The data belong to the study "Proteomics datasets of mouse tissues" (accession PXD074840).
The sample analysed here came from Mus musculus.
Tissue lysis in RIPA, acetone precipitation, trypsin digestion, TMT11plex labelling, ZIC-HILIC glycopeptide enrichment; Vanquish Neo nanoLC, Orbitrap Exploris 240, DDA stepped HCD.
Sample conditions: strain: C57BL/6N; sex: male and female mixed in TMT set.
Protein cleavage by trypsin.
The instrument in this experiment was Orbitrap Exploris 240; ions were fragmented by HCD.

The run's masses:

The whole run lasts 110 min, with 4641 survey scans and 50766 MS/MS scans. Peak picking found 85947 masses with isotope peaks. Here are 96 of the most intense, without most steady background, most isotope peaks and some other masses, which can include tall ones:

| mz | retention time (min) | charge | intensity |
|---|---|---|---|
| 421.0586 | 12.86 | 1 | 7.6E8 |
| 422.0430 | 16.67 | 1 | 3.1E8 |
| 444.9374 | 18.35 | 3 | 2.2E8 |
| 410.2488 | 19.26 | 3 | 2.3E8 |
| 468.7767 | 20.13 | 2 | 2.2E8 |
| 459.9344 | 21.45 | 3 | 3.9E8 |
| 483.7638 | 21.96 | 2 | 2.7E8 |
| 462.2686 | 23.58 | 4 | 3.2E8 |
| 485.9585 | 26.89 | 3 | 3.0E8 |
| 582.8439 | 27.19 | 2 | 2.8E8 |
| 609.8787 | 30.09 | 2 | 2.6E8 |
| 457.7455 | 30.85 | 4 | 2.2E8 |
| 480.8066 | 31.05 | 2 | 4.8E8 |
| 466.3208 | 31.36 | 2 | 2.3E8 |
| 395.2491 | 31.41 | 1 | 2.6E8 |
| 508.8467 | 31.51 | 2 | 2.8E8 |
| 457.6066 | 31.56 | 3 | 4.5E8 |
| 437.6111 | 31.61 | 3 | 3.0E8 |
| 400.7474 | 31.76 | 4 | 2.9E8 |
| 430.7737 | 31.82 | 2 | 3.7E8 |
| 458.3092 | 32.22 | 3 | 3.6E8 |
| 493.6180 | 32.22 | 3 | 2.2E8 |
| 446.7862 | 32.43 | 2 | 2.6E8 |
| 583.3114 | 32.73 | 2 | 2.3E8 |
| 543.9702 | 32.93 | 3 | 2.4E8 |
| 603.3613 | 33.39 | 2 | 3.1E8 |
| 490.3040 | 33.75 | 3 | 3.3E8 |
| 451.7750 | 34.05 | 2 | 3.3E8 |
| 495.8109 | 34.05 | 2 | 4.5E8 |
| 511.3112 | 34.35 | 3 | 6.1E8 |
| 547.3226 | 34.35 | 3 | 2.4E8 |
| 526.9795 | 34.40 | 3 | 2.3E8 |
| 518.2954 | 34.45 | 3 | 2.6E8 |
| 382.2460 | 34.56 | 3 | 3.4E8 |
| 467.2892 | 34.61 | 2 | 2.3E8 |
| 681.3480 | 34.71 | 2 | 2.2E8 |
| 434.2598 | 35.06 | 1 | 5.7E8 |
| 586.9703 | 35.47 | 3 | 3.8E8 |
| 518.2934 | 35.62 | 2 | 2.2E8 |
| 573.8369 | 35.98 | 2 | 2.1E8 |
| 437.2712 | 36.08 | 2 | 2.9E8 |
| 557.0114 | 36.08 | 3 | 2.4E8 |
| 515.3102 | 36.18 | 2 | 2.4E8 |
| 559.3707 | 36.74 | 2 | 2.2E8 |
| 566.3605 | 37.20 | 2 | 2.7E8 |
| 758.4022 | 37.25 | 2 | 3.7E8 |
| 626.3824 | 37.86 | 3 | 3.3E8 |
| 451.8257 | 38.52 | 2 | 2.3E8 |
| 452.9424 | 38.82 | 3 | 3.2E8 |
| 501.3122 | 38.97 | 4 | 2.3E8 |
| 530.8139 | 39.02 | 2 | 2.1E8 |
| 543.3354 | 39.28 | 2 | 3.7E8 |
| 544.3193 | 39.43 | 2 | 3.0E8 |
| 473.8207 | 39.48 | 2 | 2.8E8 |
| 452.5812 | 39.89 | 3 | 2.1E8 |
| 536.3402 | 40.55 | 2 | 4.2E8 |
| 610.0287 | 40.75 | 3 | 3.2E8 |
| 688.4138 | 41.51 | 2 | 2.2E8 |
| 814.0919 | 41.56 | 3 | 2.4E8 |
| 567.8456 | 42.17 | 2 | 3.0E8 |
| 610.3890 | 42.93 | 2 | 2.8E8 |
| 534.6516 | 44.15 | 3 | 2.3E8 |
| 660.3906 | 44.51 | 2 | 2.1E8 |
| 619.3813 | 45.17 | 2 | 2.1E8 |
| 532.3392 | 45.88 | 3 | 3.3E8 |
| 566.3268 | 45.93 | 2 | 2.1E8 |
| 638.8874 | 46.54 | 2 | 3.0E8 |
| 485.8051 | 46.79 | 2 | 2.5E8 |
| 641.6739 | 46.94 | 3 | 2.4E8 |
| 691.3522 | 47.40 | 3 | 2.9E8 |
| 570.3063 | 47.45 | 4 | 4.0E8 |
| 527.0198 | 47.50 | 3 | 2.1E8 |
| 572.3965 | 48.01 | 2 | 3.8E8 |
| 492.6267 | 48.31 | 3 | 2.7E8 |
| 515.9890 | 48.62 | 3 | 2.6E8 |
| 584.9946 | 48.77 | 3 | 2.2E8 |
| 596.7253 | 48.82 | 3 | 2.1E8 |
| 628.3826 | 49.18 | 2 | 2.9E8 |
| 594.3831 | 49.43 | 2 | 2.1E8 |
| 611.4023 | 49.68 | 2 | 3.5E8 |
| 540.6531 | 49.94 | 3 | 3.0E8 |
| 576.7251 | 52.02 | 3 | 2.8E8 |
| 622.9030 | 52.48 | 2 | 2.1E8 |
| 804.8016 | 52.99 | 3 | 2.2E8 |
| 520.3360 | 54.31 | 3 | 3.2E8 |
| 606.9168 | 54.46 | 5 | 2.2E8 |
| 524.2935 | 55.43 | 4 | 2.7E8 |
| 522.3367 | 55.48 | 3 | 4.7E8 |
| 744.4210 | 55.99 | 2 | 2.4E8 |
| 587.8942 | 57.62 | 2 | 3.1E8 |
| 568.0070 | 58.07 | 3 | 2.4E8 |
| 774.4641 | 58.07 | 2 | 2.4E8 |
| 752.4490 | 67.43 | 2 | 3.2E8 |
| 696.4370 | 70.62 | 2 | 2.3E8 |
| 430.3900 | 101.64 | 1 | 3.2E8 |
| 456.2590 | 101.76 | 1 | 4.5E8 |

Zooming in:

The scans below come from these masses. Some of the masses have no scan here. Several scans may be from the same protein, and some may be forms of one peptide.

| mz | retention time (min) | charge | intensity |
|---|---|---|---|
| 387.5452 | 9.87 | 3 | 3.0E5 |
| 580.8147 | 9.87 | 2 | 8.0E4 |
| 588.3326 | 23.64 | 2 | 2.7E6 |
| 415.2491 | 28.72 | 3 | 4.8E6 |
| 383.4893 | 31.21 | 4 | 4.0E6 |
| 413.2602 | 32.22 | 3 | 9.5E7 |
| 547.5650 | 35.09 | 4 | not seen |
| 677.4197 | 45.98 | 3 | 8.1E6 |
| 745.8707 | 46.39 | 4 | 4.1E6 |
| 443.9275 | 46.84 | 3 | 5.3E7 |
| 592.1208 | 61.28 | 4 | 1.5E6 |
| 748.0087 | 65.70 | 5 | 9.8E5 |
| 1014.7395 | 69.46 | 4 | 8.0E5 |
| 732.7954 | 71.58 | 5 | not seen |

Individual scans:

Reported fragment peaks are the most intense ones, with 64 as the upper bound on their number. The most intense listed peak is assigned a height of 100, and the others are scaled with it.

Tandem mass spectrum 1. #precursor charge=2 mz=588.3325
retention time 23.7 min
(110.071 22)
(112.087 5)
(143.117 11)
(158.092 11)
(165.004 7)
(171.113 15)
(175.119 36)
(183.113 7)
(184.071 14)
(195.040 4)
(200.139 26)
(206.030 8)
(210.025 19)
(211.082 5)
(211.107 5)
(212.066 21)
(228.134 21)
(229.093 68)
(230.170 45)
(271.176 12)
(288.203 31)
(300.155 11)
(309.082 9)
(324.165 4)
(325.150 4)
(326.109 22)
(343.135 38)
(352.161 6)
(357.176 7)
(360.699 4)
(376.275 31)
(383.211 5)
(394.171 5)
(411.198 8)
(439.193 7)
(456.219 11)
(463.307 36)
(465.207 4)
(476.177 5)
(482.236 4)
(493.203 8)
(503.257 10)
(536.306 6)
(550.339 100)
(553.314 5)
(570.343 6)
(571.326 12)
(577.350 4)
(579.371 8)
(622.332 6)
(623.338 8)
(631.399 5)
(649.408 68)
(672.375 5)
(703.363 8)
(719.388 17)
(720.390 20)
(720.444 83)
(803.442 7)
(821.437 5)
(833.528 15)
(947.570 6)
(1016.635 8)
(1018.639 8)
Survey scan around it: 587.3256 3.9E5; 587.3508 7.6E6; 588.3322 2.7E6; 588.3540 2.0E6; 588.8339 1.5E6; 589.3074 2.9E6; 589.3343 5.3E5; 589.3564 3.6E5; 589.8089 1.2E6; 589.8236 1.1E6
Putative peptide: NNNLAVSSK[TMT6plex]
Certainty: 99%
From: V-type proton ATPase subunit C 1 (Atp6v1c1, Q9Z1G3)
Identified fragments: 550.339 y3, 720.444 y5, 229.093 b2, 649.408 y4, 230.170 whole tag, 343.135 b3, 463.307 y2, 376.275 y1, 200.139 internal NL-CO, 326.109 b3-NH3, 212.066 b2-NH3, 228.134 internal NL, 833.528 y6, 171.113 internal AV, 143.117 internal AV-CO, 456.219 b4, 439.193 b4-NH3, 947.570 y7, 211.082 b2-H2O, 631.399 y4-H2O

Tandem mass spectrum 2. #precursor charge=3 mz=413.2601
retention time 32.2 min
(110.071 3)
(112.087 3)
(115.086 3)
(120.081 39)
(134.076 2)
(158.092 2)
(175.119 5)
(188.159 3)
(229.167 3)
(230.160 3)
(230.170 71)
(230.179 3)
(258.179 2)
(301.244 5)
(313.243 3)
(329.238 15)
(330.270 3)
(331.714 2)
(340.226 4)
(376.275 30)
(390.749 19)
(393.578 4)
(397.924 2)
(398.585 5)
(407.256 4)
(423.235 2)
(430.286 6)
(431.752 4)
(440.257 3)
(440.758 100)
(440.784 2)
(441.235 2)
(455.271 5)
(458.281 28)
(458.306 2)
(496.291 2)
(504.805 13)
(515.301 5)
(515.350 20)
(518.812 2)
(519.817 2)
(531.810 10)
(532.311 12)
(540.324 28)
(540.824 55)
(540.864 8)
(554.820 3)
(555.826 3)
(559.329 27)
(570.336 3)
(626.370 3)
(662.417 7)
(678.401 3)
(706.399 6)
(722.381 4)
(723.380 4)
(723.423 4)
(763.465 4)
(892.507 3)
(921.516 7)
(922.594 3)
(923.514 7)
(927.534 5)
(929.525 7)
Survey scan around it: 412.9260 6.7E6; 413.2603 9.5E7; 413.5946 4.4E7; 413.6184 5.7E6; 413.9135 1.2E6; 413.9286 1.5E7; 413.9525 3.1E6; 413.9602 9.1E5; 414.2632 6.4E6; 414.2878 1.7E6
Putative peptide: unknown

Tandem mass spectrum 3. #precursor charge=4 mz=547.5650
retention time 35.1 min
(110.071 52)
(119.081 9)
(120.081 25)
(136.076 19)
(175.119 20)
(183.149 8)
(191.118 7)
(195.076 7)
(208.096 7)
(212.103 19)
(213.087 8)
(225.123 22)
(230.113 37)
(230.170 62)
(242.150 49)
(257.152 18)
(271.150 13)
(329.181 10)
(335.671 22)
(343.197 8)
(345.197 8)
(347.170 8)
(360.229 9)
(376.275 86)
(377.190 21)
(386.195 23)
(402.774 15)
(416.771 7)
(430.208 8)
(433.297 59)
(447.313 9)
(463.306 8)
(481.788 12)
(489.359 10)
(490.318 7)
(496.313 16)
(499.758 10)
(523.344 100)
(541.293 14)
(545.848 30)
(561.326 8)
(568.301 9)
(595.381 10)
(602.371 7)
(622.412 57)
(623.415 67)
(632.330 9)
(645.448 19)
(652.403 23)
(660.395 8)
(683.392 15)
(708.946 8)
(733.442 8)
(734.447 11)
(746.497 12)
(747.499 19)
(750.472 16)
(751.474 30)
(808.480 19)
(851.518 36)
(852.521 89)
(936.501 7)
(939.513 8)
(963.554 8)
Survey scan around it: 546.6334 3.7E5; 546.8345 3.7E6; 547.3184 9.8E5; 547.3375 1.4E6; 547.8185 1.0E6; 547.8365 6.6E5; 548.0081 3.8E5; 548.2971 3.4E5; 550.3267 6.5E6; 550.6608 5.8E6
Putative peptide: [TMT6plex]-SSHETLNVVEEK[TMT6plex]K[TMT6plex]
Certainty: 90%
From: Band 4.1-like protein 2 (Epb41l2, O70318)
Identified fragments: 376.275 y1, 230.170 whole tag, 110.071 imm H, 545.848 y5++, 652.403 y7++, 386.195 b5++, 335.671 b4++, 377.190 b5-H2O++, 496.313 y4++, 541.293 b3, 271.150 b3++, 595.381 y6++, 499.758 b7++, 329.181 internal TLN, 708.946 y8++

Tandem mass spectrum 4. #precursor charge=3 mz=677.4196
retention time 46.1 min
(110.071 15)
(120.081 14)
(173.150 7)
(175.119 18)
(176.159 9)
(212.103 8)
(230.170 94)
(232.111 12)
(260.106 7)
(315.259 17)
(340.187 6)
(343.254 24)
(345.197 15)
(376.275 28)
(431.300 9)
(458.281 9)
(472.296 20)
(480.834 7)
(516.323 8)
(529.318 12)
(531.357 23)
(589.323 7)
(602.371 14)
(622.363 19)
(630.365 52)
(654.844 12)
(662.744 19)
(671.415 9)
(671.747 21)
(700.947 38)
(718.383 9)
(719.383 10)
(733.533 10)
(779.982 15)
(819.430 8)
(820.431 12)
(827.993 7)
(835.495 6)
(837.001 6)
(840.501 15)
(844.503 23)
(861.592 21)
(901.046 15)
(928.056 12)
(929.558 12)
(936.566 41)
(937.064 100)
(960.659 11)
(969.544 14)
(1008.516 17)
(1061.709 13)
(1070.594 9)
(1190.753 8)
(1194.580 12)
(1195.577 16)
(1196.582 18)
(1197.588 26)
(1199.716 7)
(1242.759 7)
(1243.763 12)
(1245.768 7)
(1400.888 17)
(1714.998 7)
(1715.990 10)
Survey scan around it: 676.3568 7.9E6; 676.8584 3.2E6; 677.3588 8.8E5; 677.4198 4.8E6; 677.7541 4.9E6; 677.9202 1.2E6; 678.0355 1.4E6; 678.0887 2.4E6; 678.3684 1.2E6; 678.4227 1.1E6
Putative peptide: [TMT6plex]-IEGTPLETVQK[TMT6plex]K[TMT6plex]
Certainty: 99%
From: NADH dehydrogenase [ubiquinone] 1 beta subcomplex subunit 3 (Ndufb3, Q9CQZ6)
Identified fragments: 230.170 whole tag, 630.365 b4, 700.947 y8++, 376.275 y1, 343.254 b1, 844.503 y11++, 531.357 y5++, 671.747 parent-NH3+++, 861.592 y3, 472.296 b2, 1400.888 y8, 315.259 a1, 779.982 y10++, 840.501 b6, 969.544 b7, 602.371 a4, 1061.709 y5, 529.318 b3, 960.659 y4, 733.533 y2, 671.415 parent-H2O+++, 431.300 y3++, 1070.594 b8, 1190.753 y6, 480.834 y4++, 827.993 b11++, 835.495 y11-H2O++, 340.187 internal PLE

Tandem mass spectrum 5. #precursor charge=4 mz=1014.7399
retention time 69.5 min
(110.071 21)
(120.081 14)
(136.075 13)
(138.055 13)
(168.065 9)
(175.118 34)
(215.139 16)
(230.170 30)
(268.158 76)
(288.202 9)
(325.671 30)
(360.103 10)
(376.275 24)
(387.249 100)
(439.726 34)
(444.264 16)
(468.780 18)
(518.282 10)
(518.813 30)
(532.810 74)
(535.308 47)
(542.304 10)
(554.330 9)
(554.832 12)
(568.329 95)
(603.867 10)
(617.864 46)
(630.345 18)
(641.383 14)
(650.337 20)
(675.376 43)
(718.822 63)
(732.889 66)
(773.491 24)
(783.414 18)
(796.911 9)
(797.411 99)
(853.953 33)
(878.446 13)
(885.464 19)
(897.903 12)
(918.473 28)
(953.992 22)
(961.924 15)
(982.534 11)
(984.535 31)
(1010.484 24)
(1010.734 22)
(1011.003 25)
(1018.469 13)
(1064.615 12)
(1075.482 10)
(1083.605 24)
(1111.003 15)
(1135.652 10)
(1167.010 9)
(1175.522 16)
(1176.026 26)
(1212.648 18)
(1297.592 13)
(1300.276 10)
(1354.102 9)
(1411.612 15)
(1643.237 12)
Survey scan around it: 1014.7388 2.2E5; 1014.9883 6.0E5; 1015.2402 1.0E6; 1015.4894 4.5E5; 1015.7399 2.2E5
Putative peptide: [TMT6plex]-K[TMT6plex]ADYQAVDDEIEANIEEIDANEEDIDDGFRR
Certainty: 99%
From: Calpain-2 catalytic subunit (Capn2, O08529)
Identified fragments: 387.249 b3++, 797.411 b10++, 568.329 b6++, 268.158 y4++, 532.810 b5++, 732.889 b9++, 718.822 y12++, 535.308 y4, 617.864 b7++, 675.376 b8++, 439.726 y7++, 175.118 y1, 853.953 b11++, 325.671 y5++, 230.170 whole tag, 918.473 b12++, 1176.026 y20++ isotope, 1010.484 parent-NH3++++, 773.491 b3, 1010.734 parent-NH3++++ isotope, 953.992 b13++, 650.337 y5, 468.780 b4++, 1175.522 y20++, 1111.003 y19++, 961.924 y16++, 1411.612 y24++, 120.081 imm F, 1018.469 y17++, 136.075 imm Y, 878.446 y7, 1064.615 b5, 518.282 y4-NH3, 360.103 internal DDE, 1075.482 y18++, 1135.652 b6, 1167.010 y20-NH3++, 1354.102 y23++

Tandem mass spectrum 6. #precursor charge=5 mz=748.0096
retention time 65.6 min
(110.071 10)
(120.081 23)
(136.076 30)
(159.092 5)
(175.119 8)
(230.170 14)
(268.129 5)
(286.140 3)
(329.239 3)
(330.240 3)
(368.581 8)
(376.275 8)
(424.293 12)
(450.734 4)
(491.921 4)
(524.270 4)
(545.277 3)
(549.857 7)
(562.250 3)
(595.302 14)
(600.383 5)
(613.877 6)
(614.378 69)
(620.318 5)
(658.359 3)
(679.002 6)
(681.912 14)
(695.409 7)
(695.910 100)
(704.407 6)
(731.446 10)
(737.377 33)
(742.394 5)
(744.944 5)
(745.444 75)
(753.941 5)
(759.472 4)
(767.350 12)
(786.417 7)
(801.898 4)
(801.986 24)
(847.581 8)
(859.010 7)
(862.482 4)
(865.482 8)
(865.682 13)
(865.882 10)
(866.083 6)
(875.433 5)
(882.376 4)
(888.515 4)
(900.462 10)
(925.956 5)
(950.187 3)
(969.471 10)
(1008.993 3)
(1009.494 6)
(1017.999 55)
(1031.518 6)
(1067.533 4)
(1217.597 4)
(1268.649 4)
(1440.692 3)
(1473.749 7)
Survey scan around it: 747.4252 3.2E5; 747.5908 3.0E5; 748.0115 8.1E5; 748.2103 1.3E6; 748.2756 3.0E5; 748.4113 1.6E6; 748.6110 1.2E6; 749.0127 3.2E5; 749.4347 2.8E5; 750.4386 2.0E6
Putative peptide: [TMT6plex]-FK[TMT6plex]LPPGEYVLVPSTFEPHK[TMT6plex]DGDFC[Carbamidomethyl]IR
Certainty: 99%
From: Calpain-2 catalytic subunit (Capn2, O08529)
Identified fragments: 695.910 b8++, 745.444 b9++, 614.378 b7++, 1017.999 y15++, 737.377 y10++, 136.076 imm Y, 801.986 b10++, 120.081 imm F, 230.170 whole tag, 595.302 y4, 767.350 y6, 424.293 b3++, 969.471 y14++, 110.071 imm H, 847.581 b3, 175.119 y1, 549.857 b6++, 1473.749 y10, 1009.494 y15-NH3++, 679.002 y15+++, 925.956 y13++, 620.318 y8++, 268.129 internal PST-H2O, 875.433 y12++, 801.898 y11++, 882.376 y7, 1067.533 y16++, 491.921 y10+++, 1008.993 y15-H2O++, 286.140 internal PST, 562.250 internal PSTFE

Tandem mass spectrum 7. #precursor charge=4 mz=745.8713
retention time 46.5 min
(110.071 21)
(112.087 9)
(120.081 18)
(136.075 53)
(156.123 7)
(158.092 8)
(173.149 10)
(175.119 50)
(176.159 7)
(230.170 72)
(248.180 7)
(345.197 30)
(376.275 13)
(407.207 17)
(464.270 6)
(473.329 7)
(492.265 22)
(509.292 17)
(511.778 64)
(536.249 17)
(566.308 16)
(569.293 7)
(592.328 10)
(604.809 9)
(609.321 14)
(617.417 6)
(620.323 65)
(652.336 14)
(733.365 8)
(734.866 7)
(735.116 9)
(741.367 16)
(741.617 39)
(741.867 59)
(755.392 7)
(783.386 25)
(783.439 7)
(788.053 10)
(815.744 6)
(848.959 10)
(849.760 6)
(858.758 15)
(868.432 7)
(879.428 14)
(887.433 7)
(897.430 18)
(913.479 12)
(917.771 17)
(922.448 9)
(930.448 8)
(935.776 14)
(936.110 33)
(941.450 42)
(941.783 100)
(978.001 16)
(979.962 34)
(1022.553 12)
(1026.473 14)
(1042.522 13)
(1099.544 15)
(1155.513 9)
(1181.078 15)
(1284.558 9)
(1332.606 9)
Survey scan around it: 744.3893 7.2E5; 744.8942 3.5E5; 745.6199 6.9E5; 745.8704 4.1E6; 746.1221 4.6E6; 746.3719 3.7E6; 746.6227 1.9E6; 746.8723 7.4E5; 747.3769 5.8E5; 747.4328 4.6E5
Putative peptide: [TMT6plex]-DFQYNEEEMK[TMT6plex]ADK[TMT6plex]EEMTR
Certainty: 99%
From: V-type proton ATPase subunit C 1 (Atp6v1c1, Q9Z1G3)
Identified fragments: 230.170 whole tag, 620.323 b3, 511.778 y6++, 741.867 parent-NH3++++ isotope, 136.075 imm Y, 175.119 y1, 741.617 parent-NH3++++, 979.962 b12++, 345.197 b1, 783.386 b4, 492.265 b2, 120.081 imm F, 897.430 b5, 407.207 y3, 536.249 y4, 978.001 y12++, 741.367 parent-H2O++++, 566.308 y10+++, 858.758 b15+++, 1181.078 y15++, 1099.544 y14++, 1026.473 b6, 879.428 y17+++, 652.336 y12+++, 609.321 y11+++, 1042.522 y13++, 1022.553 y6, 913.479 y11++, 848.959 y10++, 592.328 a3, 1155.513 b7, 1284.558 b8, 922.448 b11++, 604.809 y8++, 112.087 imm R-NH3, 733.365 y14+++, 158.092 y1-NH3, 755.392 a4, 569.293 y7++, 783.439 y9++, 464.270 a2, 815.744 b14+++

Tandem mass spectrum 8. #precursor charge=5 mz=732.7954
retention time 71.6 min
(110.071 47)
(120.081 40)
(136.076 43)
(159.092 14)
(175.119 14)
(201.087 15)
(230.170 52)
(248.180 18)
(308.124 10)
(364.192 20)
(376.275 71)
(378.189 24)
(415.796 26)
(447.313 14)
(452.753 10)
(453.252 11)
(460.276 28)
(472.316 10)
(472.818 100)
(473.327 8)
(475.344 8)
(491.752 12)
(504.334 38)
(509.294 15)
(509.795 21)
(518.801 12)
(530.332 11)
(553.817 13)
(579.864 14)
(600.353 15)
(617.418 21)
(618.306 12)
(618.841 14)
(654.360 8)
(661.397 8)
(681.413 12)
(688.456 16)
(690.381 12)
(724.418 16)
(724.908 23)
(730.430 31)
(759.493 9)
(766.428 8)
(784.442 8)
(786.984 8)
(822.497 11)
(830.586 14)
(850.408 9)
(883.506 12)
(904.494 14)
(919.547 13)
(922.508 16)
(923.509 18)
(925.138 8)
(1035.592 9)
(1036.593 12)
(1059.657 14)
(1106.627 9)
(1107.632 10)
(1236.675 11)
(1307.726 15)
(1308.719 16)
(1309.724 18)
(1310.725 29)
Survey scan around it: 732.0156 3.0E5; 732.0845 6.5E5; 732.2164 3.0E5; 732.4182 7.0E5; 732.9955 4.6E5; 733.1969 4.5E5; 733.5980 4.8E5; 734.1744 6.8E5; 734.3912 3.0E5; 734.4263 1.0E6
Putative peptide: [TMT6plex]-VC[Carbamidomethyl]EHLNLLEK[TMT6plex]DYFGLLFQDHPEQK[TMT6plex]
Certainty: 90%
From: Band 4.1-like protein 2 (Epb41l2, O70318)
Identified fragments: 376.275 y1, 230.170 whole tag, 110.071 imm H, 136.076 imm Y, 120.081 imm F, 504.334 y2, 730.430 y4, 378.189 b4++, 491.752 b6++, 618.306 b3

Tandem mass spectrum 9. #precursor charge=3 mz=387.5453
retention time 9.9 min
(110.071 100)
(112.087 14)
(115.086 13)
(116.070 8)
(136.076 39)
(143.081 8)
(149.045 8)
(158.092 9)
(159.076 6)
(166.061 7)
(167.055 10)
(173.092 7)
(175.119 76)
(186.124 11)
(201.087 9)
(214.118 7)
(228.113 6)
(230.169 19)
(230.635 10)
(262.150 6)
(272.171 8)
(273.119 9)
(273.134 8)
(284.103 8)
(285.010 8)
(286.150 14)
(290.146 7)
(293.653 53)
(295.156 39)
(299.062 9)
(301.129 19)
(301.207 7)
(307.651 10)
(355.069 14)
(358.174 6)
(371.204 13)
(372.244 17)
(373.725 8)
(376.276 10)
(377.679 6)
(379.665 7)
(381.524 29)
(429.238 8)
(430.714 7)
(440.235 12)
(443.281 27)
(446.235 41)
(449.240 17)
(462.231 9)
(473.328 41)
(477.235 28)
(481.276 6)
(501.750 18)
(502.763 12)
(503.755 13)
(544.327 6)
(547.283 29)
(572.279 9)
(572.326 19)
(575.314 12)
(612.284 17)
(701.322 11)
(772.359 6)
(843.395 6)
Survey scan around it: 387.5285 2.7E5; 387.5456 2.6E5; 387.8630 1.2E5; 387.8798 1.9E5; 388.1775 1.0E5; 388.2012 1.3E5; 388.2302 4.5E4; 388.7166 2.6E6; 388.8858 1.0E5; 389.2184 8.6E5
Putative peptide: [TMT6plex]-AAAEERER
Certainty: 99%
From: Caldesmon 1 (Cald1, E9QA15)
Identified fragments: 175.119 y1, 295.156 y4++, 443.281 b3, 230.169 whole tag, 572.326 b4, 372.244 b2, 286.150 y2-H2O, 112.087 imm R-NH3, 701.322 y5-NH3, 230.635 y3++, 158.092 y1-NH3, 572.279 y4-NH3, 429.238 b6++, 301.207 b1, 430.714 y7++, 843.395 y7-NH3, 544.327 a4, 772.359 y6-NH3

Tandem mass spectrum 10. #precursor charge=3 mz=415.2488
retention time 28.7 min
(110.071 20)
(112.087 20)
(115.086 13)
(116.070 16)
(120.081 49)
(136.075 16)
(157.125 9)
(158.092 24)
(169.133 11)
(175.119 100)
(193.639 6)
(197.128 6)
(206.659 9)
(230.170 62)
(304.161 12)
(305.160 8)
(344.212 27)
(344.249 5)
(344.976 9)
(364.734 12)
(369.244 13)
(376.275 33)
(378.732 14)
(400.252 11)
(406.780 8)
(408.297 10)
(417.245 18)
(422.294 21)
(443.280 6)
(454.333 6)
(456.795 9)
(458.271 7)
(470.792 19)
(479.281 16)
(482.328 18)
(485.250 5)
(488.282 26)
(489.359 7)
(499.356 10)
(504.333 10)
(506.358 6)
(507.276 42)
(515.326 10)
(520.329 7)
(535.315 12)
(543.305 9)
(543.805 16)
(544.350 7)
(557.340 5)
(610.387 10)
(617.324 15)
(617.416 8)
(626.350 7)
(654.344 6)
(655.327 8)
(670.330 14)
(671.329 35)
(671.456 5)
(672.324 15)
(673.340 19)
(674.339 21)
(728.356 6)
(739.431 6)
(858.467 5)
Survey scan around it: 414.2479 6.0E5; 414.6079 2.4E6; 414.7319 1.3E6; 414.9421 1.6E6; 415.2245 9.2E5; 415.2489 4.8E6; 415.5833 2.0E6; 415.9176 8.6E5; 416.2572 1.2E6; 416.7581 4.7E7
Putative peptide: [TMT6plex]-RLQEALER
Certainty: 99%
From: Caldesmon 1 (Cald1, E9QA15)
Identified fragments: 175.119 y1, 230.170 whole tag, 488.282 y4, 158.092 y1-NH3, 112.087 imm R-NH3, 470.792 b6++, 417.245 y3, 482.328 b2-NH3, 617.324 y5, 378.732 b4++, 304.161 y2, 535.315 b7++, 499.356 b2, 610.387 b3-NH3, 193.639 b1++, 739.431 b4-NH3, 728.356 y6-NH3, 858.467 y7

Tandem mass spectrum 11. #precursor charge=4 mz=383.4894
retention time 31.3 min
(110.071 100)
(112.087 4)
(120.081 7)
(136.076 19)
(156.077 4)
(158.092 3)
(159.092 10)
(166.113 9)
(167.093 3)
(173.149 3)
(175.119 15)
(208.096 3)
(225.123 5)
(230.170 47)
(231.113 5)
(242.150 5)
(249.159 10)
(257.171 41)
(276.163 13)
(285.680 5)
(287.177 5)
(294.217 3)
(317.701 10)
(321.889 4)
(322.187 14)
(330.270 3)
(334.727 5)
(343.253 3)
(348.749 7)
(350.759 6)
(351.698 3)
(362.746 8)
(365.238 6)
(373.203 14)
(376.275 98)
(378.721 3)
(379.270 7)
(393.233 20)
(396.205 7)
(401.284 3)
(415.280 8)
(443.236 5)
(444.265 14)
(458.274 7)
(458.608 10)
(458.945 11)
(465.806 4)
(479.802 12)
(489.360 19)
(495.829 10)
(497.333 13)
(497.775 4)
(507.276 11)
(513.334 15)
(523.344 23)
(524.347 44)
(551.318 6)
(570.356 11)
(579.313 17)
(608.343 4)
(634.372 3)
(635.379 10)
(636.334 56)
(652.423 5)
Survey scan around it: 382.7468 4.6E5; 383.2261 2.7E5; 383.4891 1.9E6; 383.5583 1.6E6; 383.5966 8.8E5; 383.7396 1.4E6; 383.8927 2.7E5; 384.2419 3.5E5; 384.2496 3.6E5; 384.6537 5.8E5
Putative peptide: [TMT6plex]-LK[TMT6plex]EEIERR
Certainty: 90%
From: Caldesmon 1 (Cald1, E9QA15)
Identified fragments: 230.170 whole tag, 175.119 y1, 479.802 b4++, 166.113 y2++, 415.280 b3++, 350.759 b2++, 287.177 y4++, 443.236 y3-NH3, 112.087 imm R-NH3, 343.253 b1, 351.698 y5++, 158.092 y1-NH3

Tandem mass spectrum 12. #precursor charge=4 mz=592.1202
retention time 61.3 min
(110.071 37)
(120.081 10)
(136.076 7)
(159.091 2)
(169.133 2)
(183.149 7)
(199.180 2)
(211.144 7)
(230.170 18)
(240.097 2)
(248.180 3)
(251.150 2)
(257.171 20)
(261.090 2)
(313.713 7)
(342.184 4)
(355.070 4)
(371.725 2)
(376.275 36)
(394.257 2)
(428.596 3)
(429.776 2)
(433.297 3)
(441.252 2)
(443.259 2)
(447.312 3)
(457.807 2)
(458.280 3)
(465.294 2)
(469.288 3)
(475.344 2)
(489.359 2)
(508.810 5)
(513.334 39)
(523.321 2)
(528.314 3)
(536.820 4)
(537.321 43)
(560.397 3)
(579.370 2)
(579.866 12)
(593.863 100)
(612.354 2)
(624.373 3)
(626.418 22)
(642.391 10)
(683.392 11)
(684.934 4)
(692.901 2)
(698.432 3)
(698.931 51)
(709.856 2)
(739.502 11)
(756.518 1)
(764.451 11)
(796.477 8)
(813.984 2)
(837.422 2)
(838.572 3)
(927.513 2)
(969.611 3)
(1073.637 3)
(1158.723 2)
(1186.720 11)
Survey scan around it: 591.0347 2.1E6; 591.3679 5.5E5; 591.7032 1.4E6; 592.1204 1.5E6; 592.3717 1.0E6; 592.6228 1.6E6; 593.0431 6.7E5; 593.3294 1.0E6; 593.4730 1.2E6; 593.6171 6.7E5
Putative peptide: [TMT6plex]-K[TMT6plex]EAAASGLPLMVIIHK[TMT6plex]
Certainty: 99%
From: Thioredoxin domain-containing protein 12 (Txndc12, Q9CQU0)
Identified fragments: 593.863 b8++, 698.931 b10++, 537.321 b7++, 513.334 y2, 110.071 imm H, 376.275 y1, 626.418 y3, 257.171 y2++, 230.170 whole tag, 1186.720 b8, 739.502 y4, 764.451 b11++, 642.391 b9++, 313.713 y3++, 211.144 internal LP, 183.149 internal LP-CO, 508.810 b6++, 342.184 internal PLM, 838.572 y5, 1073.637 b7, 969.611 y6, 528.314 b7-H2O++, 251.150 internal IH, 813.984 b12++, 441.252 internal PLMV, 429.776 b4++, 394.257 b3++, 465.294 b5++, 1158.723 a8

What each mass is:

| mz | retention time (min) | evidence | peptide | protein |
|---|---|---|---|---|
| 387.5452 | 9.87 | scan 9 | [TMT6plex]-AAAEERER | Cald1 |
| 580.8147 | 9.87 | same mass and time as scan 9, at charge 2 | [TMT6plex]-AAAEERER | Cald1 |
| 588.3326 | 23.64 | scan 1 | NNNLAVSSK[TMT6plex] | Atp6v1c1 |
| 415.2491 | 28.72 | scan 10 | [TMT6plex]-RLQEALER | Cald1 |
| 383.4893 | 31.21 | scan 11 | [TMT6plex]-LK[TMT6plex]EEIERR | Cald1 |
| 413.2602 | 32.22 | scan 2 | no label | - |
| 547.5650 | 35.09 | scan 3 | [TMT6plex]-SSHETLNVVEEK[TMT6plex]K[TMT6plex] | Epb41l2 |
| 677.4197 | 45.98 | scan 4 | [TMT6plex]-IEGTPLETVQK[TMT6plex]K[TMT6plex] | Ndufb3 |
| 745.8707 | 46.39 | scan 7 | [TMT6plex]-DFQYNEEEMK[TMT6plex]ADK[TMT6plex]EEMTR | Atp6v1c1 |
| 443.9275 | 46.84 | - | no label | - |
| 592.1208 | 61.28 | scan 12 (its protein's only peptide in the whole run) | [TMT6plex]-K[TMT6plex]EAAASGLPLMVIIHK[TMT6plex] | Txndc12 (rests on one peptide) |
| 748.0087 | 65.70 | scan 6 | [TMT6plex]-FK[TMT6plex]LPPGEYVLVPSTFEPHK[TMT6plex]DGDFC[Carbamidomethyl]IR | Capn2 |
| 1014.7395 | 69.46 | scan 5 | [TMT6plex]-K[TMT6plex]ADYQAVDDEIEANIEEIDANEEDIDDGFRR | Capn2 |
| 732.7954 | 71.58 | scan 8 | [TMT6plex]-VC[Carbamidomethyl]EHLNLLEK[TMT6plex]DYFGLLFQDHPEQK[TMT6plex] | Epb41l2 |

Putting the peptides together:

- Scans 1 and 7: 2 peptides of V-type proton ATPase subunit C 1 (Atp6v1c1, Q9Z1G3). These scans cover residues 29-37 and 250-267 of its 382 residues.
- Scans 3 and 8: 2 peptides of Band 4.1-like protein 2 (Epb41l2, O70318). These scans cover residues 240-263 and 665-677 of its 988 residues.
- Scans 5 and 6: 2 peptides of Calpain-2 catalytic subunit (Capn2, O08529). These scans cover residues 475-500 and 506-536 of its 700 residues.
- Scans 9, 10 and 11: 3 peptides of Caldesmon 1 (Cald1, E9QA15). These scans cover residues 110-117, 301-308 and 580-587 of its 768 residues.